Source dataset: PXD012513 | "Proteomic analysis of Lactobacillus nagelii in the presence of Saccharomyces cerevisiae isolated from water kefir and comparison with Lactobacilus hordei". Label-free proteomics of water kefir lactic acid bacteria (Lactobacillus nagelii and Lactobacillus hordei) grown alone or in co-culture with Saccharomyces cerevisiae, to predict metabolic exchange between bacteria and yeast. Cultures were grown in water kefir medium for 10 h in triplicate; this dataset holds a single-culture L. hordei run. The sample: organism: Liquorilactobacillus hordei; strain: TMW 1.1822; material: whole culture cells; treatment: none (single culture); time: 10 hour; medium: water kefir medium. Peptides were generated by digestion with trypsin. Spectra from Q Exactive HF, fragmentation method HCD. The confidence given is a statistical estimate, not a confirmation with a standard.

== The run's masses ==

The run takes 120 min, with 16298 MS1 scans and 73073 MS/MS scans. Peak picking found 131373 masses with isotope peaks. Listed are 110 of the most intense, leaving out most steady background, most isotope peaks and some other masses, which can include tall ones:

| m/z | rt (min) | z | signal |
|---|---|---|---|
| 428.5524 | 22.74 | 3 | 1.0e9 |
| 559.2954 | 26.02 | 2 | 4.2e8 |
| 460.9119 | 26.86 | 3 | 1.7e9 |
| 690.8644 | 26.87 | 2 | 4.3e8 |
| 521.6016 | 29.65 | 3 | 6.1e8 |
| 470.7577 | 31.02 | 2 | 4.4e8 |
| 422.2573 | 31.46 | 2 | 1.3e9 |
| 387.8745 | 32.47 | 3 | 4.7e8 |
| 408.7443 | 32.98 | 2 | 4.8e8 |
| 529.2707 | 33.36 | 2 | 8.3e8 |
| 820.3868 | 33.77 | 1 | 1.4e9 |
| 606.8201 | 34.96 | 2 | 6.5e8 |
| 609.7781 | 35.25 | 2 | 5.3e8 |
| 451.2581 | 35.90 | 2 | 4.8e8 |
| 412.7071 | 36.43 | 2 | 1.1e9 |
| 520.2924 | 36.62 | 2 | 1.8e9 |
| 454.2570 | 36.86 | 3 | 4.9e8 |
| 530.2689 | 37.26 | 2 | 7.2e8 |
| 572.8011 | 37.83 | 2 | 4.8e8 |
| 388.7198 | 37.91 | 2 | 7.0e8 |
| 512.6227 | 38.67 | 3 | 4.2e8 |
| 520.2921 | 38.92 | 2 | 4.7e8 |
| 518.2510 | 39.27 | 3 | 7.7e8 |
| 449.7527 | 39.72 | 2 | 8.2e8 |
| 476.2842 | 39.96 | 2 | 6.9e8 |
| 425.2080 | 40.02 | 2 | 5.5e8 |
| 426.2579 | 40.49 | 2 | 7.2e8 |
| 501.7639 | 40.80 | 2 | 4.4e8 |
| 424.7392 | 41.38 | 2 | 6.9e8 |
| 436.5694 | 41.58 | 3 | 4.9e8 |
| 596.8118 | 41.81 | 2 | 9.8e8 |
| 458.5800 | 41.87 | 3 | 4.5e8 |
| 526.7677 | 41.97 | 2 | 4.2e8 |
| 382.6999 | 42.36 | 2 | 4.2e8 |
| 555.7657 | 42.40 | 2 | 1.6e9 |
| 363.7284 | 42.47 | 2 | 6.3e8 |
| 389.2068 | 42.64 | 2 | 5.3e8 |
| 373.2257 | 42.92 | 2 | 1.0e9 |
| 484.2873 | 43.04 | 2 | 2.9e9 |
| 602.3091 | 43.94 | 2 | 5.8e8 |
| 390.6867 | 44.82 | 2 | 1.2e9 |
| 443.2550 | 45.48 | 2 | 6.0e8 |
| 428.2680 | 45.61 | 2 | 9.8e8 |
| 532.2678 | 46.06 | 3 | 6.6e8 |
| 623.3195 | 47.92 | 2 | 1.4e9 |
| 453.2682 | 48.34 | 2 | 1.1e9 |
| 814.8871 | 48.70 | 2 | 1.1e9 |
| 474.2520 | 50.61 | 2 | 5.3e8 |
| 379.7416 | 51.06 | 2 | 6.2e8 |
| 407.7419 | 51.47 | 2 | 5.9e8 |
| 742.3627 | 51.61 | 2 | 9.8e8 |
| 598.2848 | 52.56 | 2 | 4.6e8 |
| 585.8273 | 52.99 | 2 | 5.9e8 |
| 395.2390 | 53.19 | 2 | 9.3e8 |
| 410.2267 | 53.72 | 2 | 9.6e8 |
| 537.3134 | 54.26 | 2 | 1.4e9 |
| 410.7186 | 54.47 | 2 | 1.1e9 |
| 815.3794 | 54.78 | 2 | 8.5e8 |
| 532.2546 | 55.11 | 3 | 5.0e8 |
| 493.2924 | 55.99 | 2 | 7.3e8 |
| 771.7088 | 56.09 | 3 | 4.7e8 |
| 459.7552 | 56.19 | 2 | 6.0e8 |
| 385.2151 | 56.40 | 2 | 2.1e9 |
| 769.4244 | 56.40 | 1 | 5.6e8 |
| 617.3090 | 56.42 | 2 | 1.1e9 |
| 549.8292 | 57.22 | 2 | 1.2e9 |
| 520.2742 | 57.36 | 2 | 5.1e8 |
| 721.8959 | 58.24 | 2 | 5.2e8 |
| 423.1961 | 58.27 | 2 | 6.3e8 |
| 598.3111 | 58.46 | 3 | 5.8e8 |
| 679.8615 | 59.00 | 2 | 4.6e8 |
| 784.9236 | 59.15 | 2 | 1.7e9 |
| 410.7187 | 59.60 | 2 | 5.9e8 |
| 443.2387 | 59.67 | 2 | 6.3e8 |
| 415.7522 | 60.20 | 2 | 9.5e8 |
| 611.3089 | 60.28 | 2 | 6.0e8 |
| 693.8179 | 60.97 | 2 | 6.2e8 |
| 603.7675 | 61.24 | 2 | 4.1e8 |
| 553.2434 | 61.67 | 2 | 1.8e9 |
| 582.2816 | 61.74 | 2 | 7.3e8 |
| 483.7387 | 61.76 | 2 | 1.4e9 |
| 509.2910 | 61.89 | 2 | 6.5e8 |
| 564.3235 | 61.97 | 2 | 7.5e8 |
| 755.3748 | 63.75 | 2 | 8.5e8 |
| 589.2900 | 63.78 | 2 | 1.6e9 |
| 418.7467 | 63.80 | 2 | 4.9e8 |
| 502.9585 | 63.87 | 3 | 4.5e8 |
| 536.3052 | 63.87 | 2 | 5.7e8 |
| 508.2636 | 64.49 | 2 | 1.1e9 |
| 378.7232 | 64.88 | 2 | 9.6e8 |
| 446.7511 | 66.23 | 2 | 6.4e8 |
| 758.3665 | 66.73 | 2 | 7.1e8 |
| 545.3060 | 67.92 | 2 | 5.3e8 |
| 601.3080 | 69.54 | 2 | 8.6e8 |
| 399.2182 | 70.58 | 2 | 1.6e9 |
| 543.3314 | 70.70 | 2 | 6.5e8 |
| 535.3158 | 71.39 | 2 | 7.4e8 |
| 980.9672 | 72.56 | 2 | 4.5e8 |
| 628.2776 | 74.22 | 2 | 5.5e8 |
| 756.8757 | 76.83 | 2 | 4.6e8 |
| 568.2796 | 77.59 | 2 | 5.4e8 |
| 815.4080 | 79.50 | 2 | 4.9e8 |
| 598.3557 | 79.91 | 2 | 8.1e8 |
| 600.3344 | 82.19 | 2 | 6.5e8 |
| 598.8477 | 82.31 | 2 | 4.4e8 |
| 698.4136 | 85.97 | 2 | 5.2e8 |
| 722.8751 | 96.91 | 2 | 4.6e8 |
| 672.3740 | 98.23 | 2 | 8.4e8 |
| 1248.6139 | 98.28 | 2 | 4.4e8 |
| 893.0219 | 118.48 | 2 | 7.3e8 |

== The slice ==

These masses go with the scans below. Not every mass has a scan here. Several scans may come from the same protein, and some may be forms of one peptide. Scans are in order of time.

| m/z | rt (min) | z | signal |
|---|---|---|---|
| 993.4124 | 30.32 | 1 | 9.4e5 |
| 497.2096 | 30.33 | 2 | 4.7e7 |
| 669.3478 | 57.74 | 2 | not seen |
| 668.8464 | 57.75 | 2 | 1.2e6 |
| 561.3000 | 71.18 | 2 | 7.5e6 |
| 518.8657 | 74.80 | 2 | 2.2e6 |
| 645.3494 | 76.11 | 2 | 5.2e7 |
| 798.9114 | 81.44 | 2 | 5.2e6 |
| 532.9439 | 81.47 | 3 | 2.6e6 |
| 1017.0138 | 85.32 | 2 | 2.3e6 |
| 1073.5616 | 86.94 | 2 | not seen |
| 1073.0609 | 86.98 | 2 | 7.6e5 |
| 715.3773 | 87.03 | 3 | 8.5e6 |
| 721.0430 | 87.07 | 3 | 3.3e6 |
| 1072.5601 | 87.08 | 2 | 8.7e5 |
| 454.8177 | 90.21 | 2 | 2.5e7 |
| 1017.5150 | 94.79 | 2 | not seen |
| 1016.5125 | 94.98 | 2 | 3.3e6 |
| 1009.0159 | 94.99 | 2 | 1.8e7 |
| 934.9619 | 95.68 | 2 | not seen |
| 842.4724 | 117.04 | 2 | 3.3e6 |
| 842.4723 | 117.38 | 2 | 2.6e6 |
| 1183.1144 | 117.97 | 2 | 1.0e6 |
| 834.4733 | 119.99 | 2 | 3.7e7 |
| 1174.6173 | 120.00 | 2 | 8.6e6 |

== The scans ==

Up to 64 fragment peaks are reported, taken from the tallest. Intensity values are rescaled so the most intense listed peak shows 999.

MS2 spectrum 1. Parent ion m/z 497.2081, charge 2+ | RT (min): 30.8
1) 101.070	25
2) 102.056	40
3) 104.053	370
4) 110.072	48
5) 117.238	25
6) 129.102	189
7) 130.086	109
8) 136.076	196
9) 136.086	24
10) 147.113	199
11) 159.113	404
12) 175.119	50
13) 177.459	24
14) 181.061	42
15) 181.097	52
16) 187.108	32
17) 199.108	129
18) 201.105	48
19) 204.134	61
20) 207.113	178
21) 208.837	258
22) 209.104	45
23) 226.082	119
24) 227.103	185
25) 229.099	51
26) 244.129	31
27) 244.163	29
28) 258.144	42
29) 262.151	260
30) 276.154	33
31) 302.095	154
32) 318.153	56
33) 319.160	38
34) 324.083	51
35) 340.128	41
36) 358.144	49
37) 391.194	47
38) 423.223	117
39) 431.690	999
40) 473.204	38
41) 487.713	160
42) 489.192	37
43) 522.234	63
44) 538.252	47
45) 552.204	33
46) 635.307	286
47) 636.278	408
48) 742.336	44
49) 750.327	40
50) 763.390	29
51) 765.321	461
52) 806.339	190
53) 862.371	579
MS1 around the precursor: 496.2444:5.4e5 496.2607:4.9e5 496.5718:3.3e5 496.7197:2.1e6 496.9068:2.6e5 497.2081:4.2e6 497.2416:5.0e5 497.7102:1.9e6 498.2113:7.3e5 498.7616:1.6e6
Candidate: MPENMESR (very high, 99%)
From: Uracil phosphoribosyltransferase (upp, A0A3S6QUP3, Liquorilactobacillus hordei)
Assignments: 102.056 [immonium E]; 104.053 [immonium M]; 175.119 [y1]; 199.108 [internal PE-CO]; 201.105 [a2]; 227.103 [internal PE]; 229.099 [b2]; 262.151 [y2]; 358.144 [b3]; 391.194 [y3]; 431.690 [y7²⁺]; 522.234 [y4]; 636.278 [y5]; 765.321 [y6]; 862.371 [y7]
Likely co-fragmented peptide: QNDPDFEK [z=2] - 147.113 [y1]; 276.154 [y2]; 423.223 [y3]; 538.252 [y4]; 635.307 [y5]; 750.327 [y6]

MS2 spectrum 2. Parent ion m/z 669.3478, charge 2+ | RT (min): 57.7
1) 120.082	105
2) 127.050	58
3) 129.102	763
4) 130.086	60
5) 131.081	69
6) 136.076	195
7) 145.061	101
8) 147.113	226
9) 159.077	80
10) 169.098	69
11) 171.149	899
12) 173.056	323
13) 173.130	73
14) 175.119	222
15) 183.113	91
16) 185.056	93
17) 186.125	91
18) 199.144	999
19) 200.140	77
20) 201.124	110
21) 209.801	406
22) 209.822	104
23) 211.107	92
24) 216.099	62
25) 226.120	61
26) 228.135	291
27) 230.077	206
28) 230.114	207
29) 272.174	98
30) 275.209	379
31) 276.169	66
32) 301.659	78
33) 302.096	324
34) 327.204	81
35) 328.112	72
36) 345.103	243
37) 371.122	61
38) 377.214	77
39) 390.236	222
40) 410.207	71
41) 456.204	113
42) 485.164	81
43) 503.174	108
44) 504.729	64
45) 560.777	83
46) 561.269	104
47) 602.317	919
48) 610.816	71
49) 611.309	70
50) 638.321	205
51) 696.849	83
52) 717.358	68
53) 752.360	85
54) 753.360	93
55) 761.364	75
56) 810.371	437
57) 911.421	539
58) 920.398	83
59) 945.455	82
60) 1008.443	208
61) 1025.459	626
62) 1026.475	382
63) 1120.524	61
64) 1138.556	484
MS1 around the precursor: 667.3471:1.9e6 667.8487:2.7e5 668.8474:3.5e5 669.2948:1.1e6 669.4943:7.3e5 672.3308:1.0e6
Candidate: VVINTGDNFTTR selected as M+1 (very high, 99%)
From: GGDEF domain-containing protein (BSQ49_04475, A0A3S6QNI4, Liquorilactobacillus hordei)
Assignments: 120.082 [immonium F]; 131.081 [internal TG-CO]; 145.061 [internal GD-CO]; 159.077 [internal TG]; 171.149 [a2]; 173.056 [internal GD]; 175.119 [y1]; 199.144 [b2]; 200.140 [internal IN-CO]; 216.099 [internal NT]; 228.135 [internal IN]; 230.077 [internal DN]; 276.169 [y2]; 327.204 [internal VIN]; 377.214 [y3]; 504.729 [y9-NH3²⁺]; 560.777 [y10-H2O²⁺]; 561.269 [y10-NH3²⁺]; 638.321 [y5]; 753.360 [y6]; 810.371 [y7]; 911.421 [y8]; 1008.443 [y9-NH3]; 1025.459 [y9]; 1120.524 [y10-H2O]; 1138.556 [y10]

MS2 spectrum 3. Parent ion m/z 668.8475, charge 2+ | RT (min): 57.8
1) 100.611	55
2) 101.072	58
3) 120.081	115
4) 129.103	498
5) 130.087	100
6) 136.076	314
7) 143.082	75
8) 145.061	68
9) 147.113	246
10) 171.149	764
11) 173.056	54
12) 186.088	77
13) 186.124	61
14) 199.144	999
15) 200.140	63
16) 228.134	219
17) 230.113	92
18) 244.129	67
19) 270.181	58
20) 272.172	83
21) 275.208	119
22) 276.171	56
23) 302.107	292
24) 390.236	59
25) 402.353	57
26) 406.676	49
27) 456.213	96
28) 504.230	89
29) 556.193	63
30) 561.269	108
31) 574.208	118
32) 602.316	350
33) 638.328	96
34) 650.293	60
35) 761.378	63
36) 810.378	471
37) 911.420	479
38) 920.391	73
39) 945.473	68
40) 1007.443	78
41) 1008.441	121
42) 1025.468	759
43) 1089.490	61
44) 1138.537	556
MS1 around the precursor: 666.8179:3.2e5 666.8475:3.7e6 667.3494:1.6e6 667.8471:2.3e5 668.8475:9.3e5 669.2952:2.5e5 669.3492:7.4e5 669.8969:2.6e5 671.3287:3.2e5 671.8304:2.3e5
Candidate: VVINTGDNFTTR (very high, 99%)
From: GGDEF domain-containing protein (BSQ49_04475, A0A3S6QNI4, Liquorilactobacillus hordei)
Assignments: 120.081 [immonium F]; 145.061 [internal GD-CO]; 171.149 [a2]; 173.056 [internal GD]; 199.144 [b2]; 200.140 [internal IN-CO]; 228.134 [internal IN]; 276.171 [y2]; 456.213 [y8²⁺]; 504.230 [y9-H2O²⁺]; 561.269 [y10-NH3²⁺]; 638.328 [y5]; 810.378 [y7]; 911.420 [y8]; 1007.443 [y9-H2O]; 1008.441 [y9-NH3]; 1025.468 [y9]; 1138.537 [y10]

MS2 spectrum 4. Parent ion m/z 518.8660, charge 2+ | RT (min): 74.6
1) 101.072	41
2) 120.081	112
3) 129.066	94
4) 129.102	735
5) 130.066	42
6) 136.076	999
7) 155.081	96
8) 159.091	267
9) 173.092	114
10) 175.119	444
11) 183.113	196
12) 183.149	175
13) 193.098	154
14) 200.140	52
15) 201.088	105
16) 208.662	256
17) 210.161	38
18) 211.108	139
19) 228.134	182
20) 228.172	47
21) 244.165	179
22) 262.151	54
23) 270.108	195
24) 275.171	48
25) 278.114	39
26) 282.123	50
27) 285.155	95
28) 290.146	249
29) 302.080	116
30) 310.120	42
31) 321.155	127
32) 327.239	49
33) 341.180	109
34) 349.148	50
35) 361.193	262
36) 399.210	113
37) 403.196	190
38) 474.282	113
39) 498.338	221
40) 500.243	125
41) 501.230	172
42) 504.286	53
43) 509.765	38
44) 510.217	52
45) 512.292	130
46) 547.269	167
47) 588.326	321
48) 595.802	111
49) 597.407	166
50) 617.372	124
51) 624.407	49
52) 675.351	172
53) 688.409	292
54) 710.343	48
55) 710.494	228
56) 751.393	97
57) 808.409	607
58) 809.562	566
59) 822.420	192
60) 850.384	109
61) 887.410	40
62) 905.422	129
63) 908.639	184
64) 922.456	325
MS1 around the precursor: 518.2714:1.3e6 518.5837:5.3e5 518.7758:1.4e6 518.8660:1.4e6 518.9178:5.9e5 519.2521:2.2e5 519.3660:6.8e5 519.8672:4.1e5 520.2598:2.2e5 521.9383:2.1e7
Candidate: KVVIVPILR (very high, 99%)
From: Uracil phosphoribosyltransferase (upp, A0A3S6QUP3, Liquorilactobacillus hordei)
Assignments: 175.119 [y1]; 210.161 [b2-H2O]; 228.172 [b2]; 327.239 [b3]; 498.338 [y4]; 597.407 [y5]; 710.494 [y6]; 809.562 [y7]; 908.639 [y8]
Likely co-fragmented peptide: LNGYNLWR [z=2] - 228.134 [b2]; 285.155 [b3]; 474.282 [y3]; 588.326 [y4]; 675.351 [b6]; 751.393 [y5]; 808.409 [y6]; 922.456 [y7]

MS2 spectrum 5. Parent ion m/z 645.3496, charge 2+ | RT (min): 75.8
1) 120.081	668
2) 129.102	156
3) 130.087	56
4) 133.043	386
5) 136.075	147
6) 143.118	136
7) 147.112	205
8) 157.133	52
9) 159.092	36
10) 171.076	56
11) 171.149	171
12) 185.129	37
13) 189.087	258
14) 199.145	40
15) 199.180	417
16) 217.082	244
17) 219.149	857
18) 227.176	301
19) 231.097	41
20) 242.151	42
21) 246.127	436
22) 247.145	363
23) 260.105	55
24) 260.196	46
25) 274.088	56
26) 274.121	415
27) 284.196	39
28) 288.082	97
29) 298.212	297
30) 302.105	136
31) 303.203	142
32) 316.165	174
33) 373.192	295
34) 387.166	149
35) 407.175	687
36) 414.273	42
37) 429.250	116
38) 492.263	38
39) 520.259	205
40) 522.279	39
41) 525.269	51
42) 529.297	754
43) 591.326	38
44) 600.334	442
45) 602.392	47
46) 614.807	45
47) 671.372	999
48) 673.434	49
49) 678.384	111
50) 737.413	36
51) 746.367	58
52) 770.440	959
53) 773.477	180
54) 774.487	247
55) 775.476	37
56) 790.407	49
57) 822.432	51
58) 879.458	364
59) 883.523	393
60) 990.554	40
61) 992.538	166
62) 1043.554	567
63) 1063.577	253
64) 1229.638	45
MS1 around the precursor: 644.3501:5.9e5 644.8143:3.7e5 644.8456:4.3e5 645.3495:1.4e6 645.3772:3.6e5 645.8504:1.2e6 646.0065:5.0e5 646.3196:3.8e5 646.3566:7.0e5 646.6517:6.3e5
Candidate: FVC[Carbamidomethyl]LVAAPEGVK (very high, 99%)
From: Uracil phosphoribosyltransferase (upp, A0A3S6QUP3, Liquorilactobacillus hordei)
Assignments: 120.081 [immonium F]; 129.102 [y1-H2O]; 130.087 [y1-NH3]; 133.043 [immonium C(cam)]; 147.112 [y1]; 219.149 [a2]; 242.151 [internal VAA]; 246.127 [internal C[Carbamidomethyl]L-CO]; 247.145 [b2]; 260.105 [internal VC[Carbamidomethyl]]; 274.121 [internal C[Carbamidomethyl]L]; 284.196 [internal LVA]; 303.203 [y3]; 373.192 [internal VC[Carbamidomethyl]L]; 407.175 [b3]; 492.263 [a4]; 520.259 [b4]; 522.279 [y10²⁺]; 529.297 [y5]; 600.334 [y6]; 671.372 [y7]; 770.440 [y8]; 883.523 [y9]; 1043.554 [y10]
Likely co-fragmented peptide: LIALGGSPYATVK [z=2] - 227.176 [b2]; 298.212 [b3]; 678.384 [y6]; 822.432 [y8]; 879.458 [y9]; 992.538 [y10]; 1063.577 [y11]

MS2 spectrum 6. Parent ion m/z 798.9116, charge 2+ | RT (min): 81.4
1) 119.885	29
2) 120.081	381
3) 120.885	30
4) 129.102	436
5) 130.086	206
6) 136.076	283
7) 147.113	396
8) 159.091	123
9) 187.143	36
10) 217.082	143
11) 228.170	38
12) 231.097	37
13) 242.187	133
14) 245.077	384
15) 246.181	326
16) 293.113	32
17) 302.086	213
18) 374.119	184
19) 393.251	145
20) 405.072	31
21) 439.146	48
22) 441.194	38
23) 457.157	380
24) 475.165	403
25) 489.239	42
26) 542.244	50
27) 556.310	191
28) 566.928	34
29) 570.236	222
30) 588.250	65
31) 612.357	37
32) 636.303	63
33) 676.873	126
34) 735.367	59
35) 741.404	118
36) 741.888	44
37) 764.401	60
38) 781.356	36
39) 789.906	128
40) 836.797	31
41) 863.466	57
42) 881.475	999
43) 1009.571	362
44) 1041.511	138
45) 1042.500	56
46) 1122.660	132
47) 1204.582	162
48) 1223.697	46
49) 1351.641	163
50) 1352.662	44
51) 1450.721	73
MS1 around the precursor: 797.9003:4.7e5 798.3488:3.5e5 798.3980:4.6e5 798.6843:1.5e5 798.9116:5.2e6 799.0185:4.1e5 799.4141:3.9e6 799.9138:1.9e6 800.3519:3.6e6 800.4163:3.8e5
Candidate: DEETLKPVEYFVK (very high, 99%)
From: Uracil phosphoribosyltransferase (upp, A0A3S6QUP3, Liquorilactobacillus hordei)
Assignments: 120.081 [immonium F]; 129.102 [y1-H2O]; 130.086 [y1-NH3]; 136.076 [immonium Y]; 147.113 [y1]; 217.082 [a2]; 228.170 [y2-H2O]; 231.097 [internal ET]; 242.187 [internal LK]; 245.077 [b2]; 246.181 [y2]; 293.113 [internal EY]; 374.119 [b3]; 393.251 [y3]; 457.157 [b4-H2O]; 475.165 [b4]; 556.310 [y4]; 570.236 [b5-H2O]; 588.250 [b5]; 612.357 [y10²⁺]; 636.303 [internal PVEYF]; 676.873 [y11²⁺]; 735.367 [internal PVEYFV]; 741.404 [y12²⁺]; 789.906 [precursor-H2O²⁺]; 863.466 [y7-H2O]; 881.475 [y7]; 1009.571 [y8]; 1041.511 [b9]; 1122.660 [y9]; 1204.582 [b10]; 1223.697 [y10]; 1351.641 [b11]; 1450.721 [b12]

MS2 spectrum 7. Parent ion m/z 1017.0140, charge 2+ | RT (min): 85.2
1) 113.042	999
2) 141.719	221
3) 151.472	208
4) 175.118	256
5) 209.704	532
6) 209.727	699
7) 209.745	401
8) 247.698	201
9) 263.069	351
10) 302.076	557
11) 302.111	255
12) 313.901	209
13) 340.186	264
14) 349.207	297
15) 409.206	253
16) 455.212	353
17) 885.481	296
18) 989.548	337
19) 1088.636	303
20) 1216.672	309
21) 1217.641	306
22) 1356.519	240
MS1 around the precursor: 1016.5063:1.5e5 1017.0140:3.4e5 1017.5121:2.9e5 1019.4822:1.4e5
Candidate: DM[Oxidation]PLEDVQVETPITVTTK selected as M+1 (high, 90%)
From: Uracil phosphoribosyltransferase (upp, A0A3S6QUP3, Liquorilactobacillus hordei)
Assignments: 263.069 [b2]; 340.186 [internal PLE]; 349.207 [y3]; 409.206 [b4-CH4SO]; 455.212 [internal PLED]; 885.481 [y16²⁺]; 989.548 [y9]; 1216.672 [y11]

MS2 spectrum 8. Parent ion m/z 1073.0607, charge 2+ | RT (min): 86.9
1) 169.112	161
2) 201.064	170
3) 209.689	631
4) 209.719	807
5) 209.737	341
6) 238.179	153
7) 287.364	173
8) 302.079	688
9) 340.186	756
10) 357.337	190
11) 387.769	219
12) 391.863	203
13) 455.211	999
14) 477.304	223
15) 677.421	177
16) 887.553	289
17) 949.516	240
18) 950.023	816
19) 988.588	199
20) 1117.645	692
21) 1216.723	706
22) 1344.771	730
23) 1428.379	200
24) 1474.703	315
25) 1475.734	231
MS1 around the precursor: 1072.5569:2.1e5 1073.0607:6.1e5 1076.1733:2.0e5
Candidate: DMPLEDVQVETPITVTTKK selected as M+1 (high, 90%)
From: Uracil phosphoribosyltransferase (upp, A0A3S6QUP3, Liquorilactobacillus hordei)
Assignments: 340.186 [internal PLE]; 455.211 [internal PLED]; 477.304 [y4]; 677.421 [y6]; 887.553 [y8]; 949.516 [y17²⁺]; 950.023 [y17²⁺ M+1]; 988.588 [y9]; 1117.645 [y10]; 1216.723 [y11]; 1344.771 [y12]

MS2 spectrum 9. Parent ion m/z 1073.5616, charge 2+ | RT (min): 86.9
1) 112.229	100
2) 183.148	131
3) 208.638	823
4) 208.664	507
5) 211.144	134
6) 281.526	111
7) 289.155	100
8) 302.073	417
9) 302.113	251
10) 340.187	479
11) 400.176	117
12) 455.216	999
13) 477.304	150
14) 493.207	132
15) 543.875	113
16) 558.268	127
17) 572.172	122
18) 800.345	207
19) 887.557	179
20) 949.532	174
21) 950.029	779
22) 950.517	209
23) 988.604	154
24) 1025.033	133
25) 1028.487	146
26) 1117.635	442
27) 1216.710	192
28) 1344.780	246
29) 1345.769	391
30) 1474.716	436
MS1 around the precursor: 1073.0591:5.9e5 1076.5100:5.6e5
Candidate: DMPLEDVQVETPITVTTKK selected as M+2 (high, 90%)
From: Uracil phosphoribosyltransferase (upp, A0A3S6QUP3, Liquorilactobacillus hordei)
Assignments: 340.187 [internal PLE]; 455.216 [internal PLED]; 477.304 [y4]; 800.345 [b7]; 887.557 [y8]; 949.532 [y17²⁺]; 950.029 [y17²⁺ M+1]; 988.604 [y9]; 1117.635 [y10]; 1216.710 [y11]; 1344.780 [y12]

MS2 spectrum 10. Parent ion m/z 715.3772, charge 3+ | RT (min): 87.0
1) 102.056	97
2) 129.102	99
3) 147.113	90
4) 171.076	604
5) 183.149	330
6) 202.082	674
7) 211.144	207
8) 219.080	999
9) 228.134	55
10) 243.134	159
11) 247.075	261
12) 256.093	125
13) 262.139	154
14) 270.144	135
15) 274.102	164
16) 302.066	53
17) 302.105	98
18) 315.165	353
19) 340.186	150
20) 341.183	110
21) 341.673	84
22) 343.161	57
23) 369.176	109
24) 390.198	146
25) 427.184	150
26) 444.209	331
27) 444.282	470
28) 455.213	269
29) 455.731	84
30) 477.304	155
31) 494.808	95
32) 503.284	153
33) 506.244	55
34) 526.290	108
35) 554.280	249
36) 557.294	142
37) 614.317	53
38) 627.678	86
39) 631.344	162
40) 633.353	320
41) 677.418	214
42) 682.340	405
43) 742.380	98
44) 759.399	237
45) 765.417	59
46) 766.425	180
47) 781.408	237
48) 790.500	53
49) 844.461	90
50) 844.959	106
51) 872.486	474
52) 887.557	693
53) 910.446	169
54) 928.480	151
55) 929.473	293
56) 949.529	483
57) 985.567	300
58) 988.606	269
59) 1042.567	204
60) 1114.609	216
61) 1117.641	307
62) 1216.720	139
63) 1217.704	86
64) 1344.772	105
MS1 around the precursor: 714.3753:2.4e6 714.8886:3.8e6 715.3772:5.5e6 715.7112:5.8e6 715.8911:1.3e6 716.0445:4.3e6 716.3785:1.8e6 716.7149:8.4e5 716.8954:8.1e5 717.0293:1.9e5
Candidate: DMPLEDVQVETPITVTTKK (very high, 99%)
From: Uracil phosphoribosyltransferase (upp, A0A3S6QUP3, Liquorilactobacillus hordei)
Assignments: 102.056 [immonium E]; 129.102 [y1-H2O]; 147.113 [y1]; 219.080 [a2]; 247.075 [b2]; 340.186 [internal PLE]; 343.161 [internal DVQ]; 444.282 [y8²⁺]; 455.213 [internal PLED]; 477.304 [y4]; 494.808 [y9²⁺]; 554.280 [internal PLEDV]; 633.353 [y17³⁺]; 677.418 [y6]; 682.340 [internal PLEDVQ]; 790.500 [y7]; 844.461 [y15²⁺]; 844.959 [y15²⁺ M+1]; 887.557 [y8]; 949.529 [y17²⁺]; 988.606 [y9]; 1117.641 [y10]; 1216.720 [y11]; 1344.772 [y12]
Likely co-fragmented peptide: SNLEILQQLQDK [z=2] - 202.082 [b2]; 262.139 [y2]; 315.165 [b3]; 390.198 [y3]; 444.209 [b4]; 503.284 [y4]; 557.294 [b5]; 631.344 [y5]; 759.399 [y6]; 872.486 [y7]; 985.567 [y8]; 1114.609 [y9]

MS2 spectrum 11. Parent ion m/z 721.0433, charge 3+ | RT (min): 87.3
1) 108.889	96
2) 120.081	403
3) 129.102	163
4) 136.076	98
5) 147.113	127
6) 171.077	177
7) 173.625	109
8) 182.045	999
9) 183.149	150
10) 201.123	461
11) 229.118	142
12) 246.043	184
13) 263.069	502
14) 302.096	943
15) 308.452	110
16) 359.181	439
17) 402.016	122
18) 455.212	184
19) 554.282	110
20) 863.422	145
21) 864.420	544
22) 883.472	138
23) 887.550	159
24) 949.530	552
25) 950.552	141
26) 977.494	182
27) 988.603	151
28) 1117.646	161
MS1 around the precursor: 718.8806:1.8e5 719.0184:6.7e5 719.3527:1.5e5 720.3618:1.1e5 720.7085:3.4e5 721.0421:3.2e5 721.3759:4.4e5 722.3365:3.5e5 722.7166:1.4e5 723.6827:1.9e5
Candidate: DM[Oxidation]PLEDVQVETPITVTTKK selected as M+1 (high, 90%)
From: Uracil phosphoribosyltransferase (upp, A0A3S6QUP3, Liquorilactobacillus hordei)
Assignments: 129.102 [y1-H2O]; 147.113 [y1]; 263.069 [b2]; 455.212 [internal PLED]; 554.282 [internal PLEDV]; 887.550 [y8]; 949.530 [y17²⁺]; 988.603 [y9]; 1117.646 [y10]

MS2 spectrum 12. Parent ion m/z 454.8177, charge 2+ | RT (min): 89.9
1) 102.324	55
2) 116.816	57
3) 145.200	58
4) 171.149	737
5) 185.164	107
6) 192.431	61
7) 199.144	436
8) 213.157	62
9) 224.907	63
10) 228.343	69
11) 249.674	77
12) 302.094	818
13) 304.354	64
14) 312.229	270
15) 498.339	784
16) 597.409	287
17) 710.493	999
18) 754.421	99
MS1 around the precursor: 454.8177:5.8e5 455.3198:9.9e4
Compared with scan 4, this peptide measures about 128.10 Da lighter. Shared peaks include scan 4's y4, y5 and y6. Moved by the same mass: that scan's b3 to 199.144 (b2 here).
Candidate: VVIVPILR (high, 90%)
From: Uracil phosphoribosyltransferase (upp, A0A3S6QUP3, Liquorilactobacillus hordei)
Assignments: 171.149 [a2]; 199.144 [b2]; 249.674 [y4²⁺]; 312.229 [b3]; 498.339 [y4]; 597.409 [y5]; 710.493 [y6]

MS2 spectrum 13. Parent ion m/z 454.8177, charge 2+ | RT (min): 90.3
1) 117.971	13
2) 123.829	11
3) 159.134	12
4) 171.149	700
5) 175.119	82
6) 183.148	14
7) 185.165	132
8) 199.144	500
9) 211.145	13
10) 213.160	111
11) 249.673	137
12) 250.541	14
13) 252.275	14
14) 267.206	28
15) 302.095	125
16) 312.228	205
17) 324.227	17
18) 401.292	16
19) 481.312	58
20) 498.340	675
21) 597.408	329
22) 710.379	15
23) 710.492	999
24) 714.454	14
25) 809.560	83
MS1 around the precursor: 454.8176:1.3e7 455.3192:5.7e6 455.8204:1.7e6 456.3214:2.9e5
The same precursor as scan 12 and at about the same time. Shared peaks include scan 12's b2, b3, y4, y4²⁺, y5 and y6.
Candidate: VVIVPILR (very high, 99%)
From: Uracil phosphoribosyltransferase (upp, A0A3S6QUP3, Liquorilactobacillus hordei)
Assignments: 171.149 [a2]; 175.119 [y1]; 183.148 [internal PI-CO]; 185.165 [internal VI-CO]; 199.144 [b2]; 211.145 [internal PI]; 213.160 [internal VI]; 249.673 [y4²⁺]; 312.228 [b3]; 324.227 [internal PIL]; 481.312 [y4-NH3]; 498.340 [y4]; 597.408 [y5]; 710.492 [y6]; 809.560 [y7]

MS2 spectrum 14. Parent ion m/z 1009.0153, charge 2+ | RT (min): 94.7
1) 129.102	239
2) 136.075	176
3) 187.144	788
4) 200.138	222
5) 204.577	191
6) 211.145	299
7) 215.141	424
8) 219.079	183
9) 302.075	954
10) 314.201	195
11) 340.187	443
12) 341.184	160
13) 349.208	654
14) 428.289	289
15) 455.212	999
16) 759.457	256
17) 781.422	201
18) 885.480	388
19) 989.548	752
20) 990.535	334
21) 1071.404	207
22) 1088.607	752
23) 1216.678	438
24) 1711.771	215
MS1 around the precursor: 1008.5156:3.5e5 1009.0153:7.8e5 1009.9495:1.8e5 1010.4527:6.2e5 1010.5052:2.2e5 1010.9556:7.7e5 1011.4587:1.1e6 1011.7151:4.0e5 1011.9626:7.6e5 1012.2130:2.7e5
Candidate: DMPLEDVQVETPITVTTK selected as M+1 (high, 90%)
From: Uracil phosphoribosyltransferase (upp, A0A3S6QUP3, Liquorilactobacillus hordei)
Assignments: 129.102 [y1-H2O]; 219.079 [a2]; 340.187 [internal PLE]; 349.208 [y3]; 455.212 [internal PLED]; 759.457 [y7]; 885.480 [y16²⁺]; 989.548 [y9]; 1088.607 [y10]; 1216.678 [y11]

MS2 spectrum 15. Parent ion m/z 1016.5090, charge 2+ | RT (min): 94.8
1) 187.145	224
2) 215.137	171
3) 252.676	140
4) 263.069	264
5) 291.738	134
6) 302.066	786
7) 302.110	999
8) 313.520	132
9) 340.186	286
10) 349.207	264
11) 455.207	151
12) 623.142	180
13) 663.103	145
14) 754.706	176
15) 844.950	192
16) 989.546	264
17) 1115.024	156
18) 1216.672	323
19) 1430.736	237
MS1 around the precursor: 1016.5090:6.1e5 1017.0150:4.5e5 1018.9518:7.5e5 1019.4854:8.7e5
Candidate: DM[Oxidation]PLEDVQVETPITVTTK (low, 60%)
From: Uracil phosphoribosyltransferase (upp, A0A3S6QUP3, Liquorilactobacillus hordei), if the peptide is right
Assignments: 263.069 [b2]; 340.186 [internal PLE]; 349.207 [y3]; 989.546 [y9]; 1216.672 [y11]

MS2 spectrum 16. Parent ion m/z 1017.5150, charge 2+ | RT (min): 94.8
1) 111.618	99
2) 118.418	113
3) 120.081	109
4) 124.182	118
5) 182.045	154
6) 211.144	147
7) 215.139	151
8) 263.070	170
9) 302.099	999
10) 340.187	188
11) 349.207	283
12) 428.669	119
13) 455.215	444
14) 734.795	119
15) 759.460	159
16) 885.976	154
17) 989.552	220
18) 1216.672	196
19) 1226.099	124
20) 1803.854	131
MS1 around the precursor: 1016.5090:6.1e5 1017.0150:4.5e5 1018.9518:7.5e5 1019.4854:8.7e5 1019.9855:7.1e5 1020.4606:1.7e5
Candidate: DM[Oxidation]PLEDVQVETPITVTTK selected as M+2 (high, 90%)
From: Uracil phosphoribosyltransferase (upp, A0A3S6QUP3, Liquorilactobacillus hordei)
Assignments: 263.070 [b2]; 340.187 [internal PLE]; 349.207 [y3]; 455.215 [internal PLED]; 759.460 [y7]; 989.552 [y9]; 1216.672 [y11]

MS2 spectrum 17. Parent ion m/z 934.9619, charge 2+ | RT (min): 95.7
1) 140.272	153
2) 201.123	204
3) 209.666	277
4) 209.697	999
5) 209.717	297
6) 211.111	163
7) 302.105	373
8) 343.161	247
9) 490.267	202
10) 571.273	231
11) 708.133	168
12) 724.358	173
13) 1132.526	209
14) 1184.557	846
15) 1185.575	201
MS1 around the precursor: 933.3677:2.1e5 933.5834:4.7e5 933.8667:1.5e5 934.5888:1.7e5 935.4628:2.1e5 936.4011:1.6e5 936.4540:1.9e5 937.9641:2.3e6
Candidate: EVVNEIAELM[Oxidation]AYEVSR selected as M+1 (high, 85%)
From: Uracil phosphoribosyltransferase (upp, A0A3S6QUP3, Liquorilactobacillus hordei)
Assignments: 201.123 [a2]; 211.111 [b2-H2O]; 343.161 [internal VNE]; 490.267 [y4]; 571.273 [b5]; 724.358 [y6]; 1184.557 [y10]

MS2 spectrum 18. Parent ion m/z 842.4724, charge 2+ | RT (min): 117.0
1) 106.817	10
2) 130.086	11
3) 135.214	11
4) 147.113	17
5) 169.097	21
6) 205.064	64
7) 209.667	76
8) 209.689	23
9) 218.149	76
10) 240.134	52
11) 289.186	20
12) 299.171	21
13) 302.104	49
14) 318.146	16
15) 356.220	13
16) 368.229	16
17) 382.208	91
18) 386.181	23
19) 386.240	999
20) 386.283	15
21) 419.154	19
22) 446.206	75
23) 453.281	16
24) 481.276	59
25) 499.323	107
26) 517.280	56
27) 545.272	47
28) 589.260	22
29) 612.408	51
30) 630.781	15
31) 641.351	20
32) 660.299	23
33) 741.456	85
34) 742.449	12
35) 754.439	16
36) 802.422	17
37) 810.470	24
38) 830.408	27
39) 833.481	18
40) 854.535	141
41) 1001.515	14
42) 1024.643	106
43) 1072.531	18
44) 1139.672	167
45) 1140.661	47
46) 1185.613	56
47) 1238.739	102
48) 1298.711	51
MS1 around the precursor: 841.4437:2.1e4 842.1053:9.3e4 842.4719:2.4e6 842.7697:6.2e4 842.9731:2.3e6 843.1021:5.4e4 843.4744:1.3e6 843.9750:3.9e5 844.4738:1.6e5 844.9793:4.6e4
Candidate: AGLGM[Oxidation]VDGILELIPAAK (very high, 99%)
From: Uracil phosphoribosyltransferase (upp, A0A3S6QUP3, Liquorilactobacillus hordei)
Assignments: 130.086 [y1-NH3]; 147.113 [y1]; 169.097 [internal PA]; 205.064 [internal GM[Oxidation]]; 218.149 [y2]; 240.134 [internal PAA]; 289.186 [y3]; 299.171 [b4]; 318.146 [internal LGM[Oxidation]]; 356.220 [internal ILE]; 368.229 [y4-H2O]; 382.208 [b5-CH4SO]; 386.240 [y4]; 446.206 [b5]; 481.276 [b6-CH4SO]; 499.323 [y5]; 517.280 [a6]; 545.272 [b6]; 612.408 [y6]; 660.299 [b7]; 741.456 [y7]; 810.470 [precursor-CH4SO²⁺]; 830.408 [b9]; 854.535 [y8]; 1024.643 [y10]; 1072.531 [b11]; 1139.672 [y11]; 1185.613 [b12]; 1238.739 [y12]; 1298.711 [b13]

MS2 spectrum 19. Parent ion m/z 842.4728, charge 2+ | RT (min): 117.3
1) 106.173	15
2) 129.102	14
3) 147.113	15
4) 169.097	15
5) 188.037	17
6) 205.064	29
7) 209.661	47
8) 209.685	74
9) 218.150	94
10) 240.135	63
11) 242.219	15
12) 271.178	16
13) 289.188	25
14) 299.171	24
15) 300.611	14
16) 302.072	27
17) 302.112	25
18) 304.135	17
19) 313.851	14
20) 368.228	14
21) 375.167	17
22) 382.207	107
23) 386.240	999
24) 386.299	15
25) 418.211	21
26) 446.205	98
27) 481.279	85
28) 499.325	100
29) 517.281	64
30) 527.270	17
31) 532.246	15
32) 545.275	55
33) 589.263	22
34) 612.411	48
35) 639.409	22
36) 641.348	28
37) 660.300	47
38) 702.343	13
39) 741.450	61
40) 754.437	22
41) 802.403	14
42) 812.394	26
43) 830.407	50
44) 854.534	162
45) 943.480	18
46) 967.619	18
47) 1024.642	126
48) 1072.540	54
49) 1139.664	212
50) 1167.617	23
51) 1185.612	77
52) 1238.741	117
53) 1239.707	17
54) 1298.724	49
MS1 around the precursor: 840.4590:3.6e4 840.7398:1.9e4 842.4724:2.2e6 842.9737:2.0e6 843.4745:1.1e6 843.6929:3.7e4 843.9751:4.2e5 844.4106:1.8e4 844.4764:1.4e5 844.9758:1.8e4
Same precursor as scan 18 and at about the same time. Shared peaks include that scan's y4, y5, y6, y7, y8, y10, y11 and y12.
Candidate: AGLGM[Oxidation]VDGILELIPAAK (very high, 99%)
From: Uracil phosphoribosyltransferase (upp, A0A3S6QUP3, Liquorilactobacillus hordei)
Assignments: 129.102 [y1-H2O]; 147.113 [y1]; 169.097 [internal PA]; 205.064 [internal GM[Oxidation]]; 218.150 [y2]; 240.135 [internal PAA]; 271.178 [y3-H2O]; 289.188 [y3]; 299.171 [b4]; 304.135 [internal GM[Oxidation]V]; 368.228 [y4-H2O]; 375.167 [internal GLGM[Oxidation]]; 382.207 [b5-CH4SO]; 386.240 [y4]; 418.211 [a5]; 446.205 [b5]; 481.279 [b6-CH4SO]; 499.325 [y5]; 517.281 [a6]; 527.270 [b6-H2O]; 545.275 [b6]; 612.411 [y6]; 660.300 [b7]; 741.450 [y7]; 812.394 [b9-H2O]; 830.407 [b9]; 854.534 [y8]; 967.619 [y9]; 1024.642 [y10]; 1072.540 [b11]; 1139.664 [y11]; 1167.617 [b12-H2O]; 1185.612 [b12]; 1238.741 [y12]

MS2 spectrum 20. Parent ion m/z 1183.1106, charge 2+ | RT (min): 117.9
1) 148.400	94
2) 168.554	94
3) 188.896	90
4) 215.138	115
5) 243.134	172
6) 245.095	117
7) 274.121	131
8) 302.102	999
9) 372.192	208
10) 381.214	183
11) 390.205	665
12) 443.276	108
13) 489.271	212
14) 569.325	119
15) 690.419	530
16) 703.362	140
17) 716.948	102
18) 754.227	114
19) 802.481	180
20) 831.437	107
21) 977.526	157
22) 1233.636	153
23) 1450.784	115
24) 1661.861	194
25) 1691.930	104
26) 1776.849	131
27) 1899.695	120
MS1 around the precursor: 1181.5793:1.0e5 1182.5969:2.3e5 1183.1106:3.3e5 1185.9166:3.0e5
Candidate: EIFVVDPM[Oxidation]LATGGSAIMAVDALK selected as M+1 (low, 55%)
From: Uracil phosphoribosyltransferase (upp, A0A3S6QUP3, Liquorilactobacillus hordei), if the peptide is right
Assignments: 215.138 [a2]; 243.134 [b2]; 372.192 [b3-H2O]; 390.205 [b3]; 489.271 [b4]; 703.362 [b6]; 831.437 [y17²⁺]; 1233.636 [y13]; 1661.861 [y17]

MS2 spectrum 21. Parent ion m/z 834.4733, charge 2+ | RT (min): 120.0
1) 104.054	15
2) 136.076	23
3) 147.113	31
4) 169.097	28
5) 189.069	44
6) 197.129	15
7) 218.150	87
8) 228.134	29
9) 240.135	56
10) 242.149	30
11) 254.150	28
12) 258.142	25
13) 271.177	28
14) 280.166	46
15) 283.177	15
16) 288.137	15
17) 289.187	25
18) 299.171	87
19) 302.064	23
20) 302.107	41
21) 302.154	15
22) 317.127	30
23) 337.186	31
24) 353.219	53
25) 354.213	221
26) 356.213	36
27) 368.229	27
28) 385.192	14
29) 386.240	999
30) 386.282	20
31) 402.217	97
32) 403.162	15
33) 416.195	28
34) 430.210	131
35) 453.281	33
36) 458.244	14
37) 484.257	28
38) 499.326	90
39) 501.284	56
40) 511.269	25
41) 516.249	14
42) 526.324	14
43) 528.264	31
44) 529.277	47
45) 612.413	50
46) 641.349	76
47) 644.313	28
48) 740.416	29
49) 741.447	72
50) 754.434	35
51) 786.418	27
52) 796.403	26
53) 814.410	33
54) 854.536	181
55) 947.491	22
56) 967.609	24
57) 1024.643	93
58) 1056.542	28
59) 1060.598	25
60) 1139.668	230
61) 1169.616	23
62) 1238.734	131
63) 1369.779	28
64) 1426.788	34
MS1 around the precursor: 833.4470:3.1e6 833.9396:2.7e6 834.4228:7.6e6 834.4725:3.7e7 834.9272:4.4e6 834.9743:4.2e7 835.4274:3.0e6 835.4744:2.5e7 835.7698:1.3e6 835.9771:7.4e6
Relative to scan 18, the neutral mass is about 16.00 Da lighter. The peaks in common include that scan's y4, y5, y6, y7, y8, y10, y11 and y12. Moved by the same mass: that scan's b5 to 430.210, b6 to 529.277, b7 to 644.313, b9 to 814.410, b11 to 1056.542.
Candidate: AGLGMVDGILELIPAAK (very high, 99%)
From: Uracil phosphoribosyltransferase (upp, A0A3S6QUP3, Liquorilactobacillus hordei)
Assignments: 104.054 [immonium M]; 147.113 [y1]; 169.097 [internal PA]; 189.069 [internal GM]; 218.150 [y2]; 228.134 [internal GLG]; 240.135 [internal PAA]; 242.149 [b3]; 271.177 [y3-H2O]; 288.137 [internal GMV]; 289.187 [y3]; 299.171 [b4]; 302.154 [internal LGM]; 353.219 [internal IPAA]; 368.229 [y4-H2O]; 386.240 [y4]; 402.217 [a5]; 403.162 [internal GMVD]; 430.210 [b5]; 499.326 [y5]; 501.284 [a6]; 511.269 [b6-H2O]; 529.277 [b6]; 612.413 [y6]; 644.313 [b7]; 741.447 [y7]; 786.418 [a9]; 796.403 [b9-H2O]; 814.410 [b9]; 854.536 [y8]; 967.609 [y9]; 1024.643 [y10]; 1056.542 [b11]; 1139.668 [y11]; 1169.616 [b12]; 1238.734 [y12]; 1369.779 [y13]; 1426.788 [y14]

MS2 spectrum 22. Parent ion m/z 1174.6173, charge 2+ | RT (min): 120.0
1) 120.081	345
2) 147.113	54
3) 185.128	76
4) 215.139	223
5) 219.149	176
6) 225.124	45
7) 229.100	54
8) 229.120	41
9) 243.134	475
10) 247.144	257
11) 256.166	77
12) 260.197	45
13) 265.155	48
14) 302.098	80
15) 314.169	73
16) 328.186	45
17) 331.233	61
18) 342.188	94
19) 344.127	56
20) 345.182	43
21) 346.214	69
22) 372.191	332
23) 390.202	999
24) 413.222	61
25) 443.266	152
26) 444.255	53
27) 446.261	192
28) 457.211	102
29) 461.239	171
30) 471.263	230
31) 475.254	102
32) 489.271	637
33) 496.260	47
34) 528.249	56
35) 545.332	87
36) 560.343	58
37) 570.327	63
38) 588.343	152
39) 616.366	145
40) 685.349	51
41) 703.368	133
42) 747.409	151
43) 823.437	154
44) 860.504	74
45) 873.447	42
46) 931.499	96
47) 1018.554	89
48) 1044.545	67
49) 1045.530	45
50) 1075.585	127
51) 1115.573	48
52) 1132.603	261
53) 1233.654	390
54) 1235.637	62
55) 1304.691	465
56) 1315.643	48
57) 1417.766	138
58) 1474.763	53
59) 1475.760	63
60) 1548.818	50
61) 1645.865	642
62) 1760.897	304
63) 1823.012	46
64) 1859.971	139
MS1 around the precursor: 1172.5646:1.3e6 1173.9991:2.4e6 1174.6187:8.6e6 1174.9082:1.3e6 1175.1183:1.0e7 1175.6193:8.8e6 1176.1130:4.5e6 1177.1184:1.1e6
Candidate: EIFVVDPMLATGGSAIMAVDALK (very high, 99%)
From: Uracil phosphoribosyltransferase (upp, A0A3S6QUP3, Liquorilactobacillus hordei)
Assignments: 120.081 [immonium F]; 147.113 [y1]; 185.128 [internal LA]; 215.139 [a2]; 219.149 [internal FV-CO]; 225.124 [b2-H2O]; 229.100 [internal PM]; 243.134 [b2]; 247.144 [internal FV]; 260.197 [y2]; 314.169 [internal VVD]; 331.233 [y3]; 344.127 [internal DPM]; 346.214 [internal FVV]; 372.191 [b3-H2O]; 390.202 [b3]; 413.222 [internal PMLA]; 446.261 [y4]; 457.211 [internal DPML]; 461.239 [internal FVVD]; 471.263 [b4-H2O]; 489.271 [b4]; 545.332 [y5]; 560.343 [a5]; 570.327 [b5-H2O]; 588.343 [b5]; 616.366 [y6]; 685.349 [b6-H2O]; 703.368 [b6]; 747.409 [y7]; 823.437 [y17²⁺]; 1018.554 [y10]; 1044.545 [b9]; 1075.585 [y11]; 1115.573 [b10]; 1132.603 [y12]; 1233.654 [y13]; 1304.691 [y14]; 1417.766 [y15]; 1548.818 [y16]; 1645.865 [y17]; 1760.897 [y18]; 1859.971 [y19]

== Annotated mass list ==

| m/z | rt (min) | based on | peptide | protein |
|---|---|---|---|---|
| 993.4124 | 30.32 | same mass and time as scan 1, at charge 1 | MPENMESR | upp |
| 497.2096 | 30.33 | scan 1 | MPENMESR | upp |
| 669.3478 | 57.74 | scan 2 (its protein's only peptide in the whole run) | VVINTGDNFTTR selected as M+1 | GGDEF domain-containing protein (A0A3S6QNI4) (rests on one peptide) |
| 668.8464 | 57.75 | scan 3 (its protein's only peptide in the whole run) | VVINTGDNFTTR | GGDEF domain-containing protein (A0A3S6QNI4) (rests on one peptide) |
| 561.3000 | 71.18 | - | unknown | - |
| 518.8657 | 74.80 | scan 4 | KVVIVPILR | upp |
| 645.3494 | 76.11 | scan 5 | FVC[Carbamidomethyl]LVAAPEGVK | upp |
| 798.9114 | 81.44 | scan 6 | DEETLKPVEYFVK | upp |
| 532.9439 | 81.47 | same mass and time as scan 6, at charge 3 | DEETLKPVEYFVK | upp |
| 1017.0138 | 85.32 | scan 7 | DM[Oxidation]PLEDVQVETPITVTTK selected as M+1 | upp |
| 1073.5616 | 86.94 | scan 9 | DMPLEDVQVETPITVTTKK selected as M+2 | upp |
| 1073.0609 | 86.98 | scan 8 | DMPLEDVQVETPITVTTKK selected as M+1 | upp |
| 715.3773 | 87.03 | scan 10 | DMPLEDVQVETPITVTTKK | upp |
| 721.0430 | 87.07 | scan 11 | DM[Oxidation]PLEDVQVETPITVTTKK selected as M+1 | upp |
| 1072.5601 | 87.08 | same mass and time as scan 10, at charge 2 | DMPLEDVQVETPITVTTKK | upp |
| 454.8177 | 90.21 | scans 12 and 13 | VVIVPILR | upp |
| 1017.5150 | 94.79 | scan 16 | DM[Oxidation]PLEDVQVETPITVTTK selected as M+2 | upp |
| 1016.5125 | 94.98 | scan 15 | DM[Oxidation]PLEDVQVETPITVTTK (uncertain) | upp, if the peptide is right |
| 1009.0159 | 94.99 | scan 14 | DMPLEDVQVETPITVTTK selected as M+1 | upp |
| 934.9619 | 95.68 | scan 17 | EVVNEIAELM[Oxidation]AYEVSR selected as M+1 | upp |
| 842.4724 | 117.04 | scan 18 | AGLGM[Oxidation]VDGILELIPAAK | upp |
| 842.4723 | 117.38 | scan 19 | AGLGM[Oxidation]VDGILELIPAAK | upp |
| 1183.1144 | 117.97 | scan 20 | EIFVVDPM[Oxidation]LATGGSAIMAVDALK selected as M+1 (uncertain) | upp, if the peptide is right |
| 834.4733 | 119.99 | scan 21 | AGLGMVDGILELIPAAK | upp |
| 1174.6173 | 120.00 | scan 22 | EIFVVDPMLATGGSAIMAVDALK | upp |

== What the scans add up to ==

- Scans 1, 4, 5, 6, 7, 8, 9, 10, 11, 12, 13, 14, 16, 17, 18, 19, 21 and 22: 10 peptides of Uracil phosphoribosyltransferase (upp, A0A3S6QUP3, Liquorilactobacillus hordei). These scans cover residues 31-65, 71-96, 105-148 and 157-168 of its 209 residues. Scans 15 and 20 may belong here too.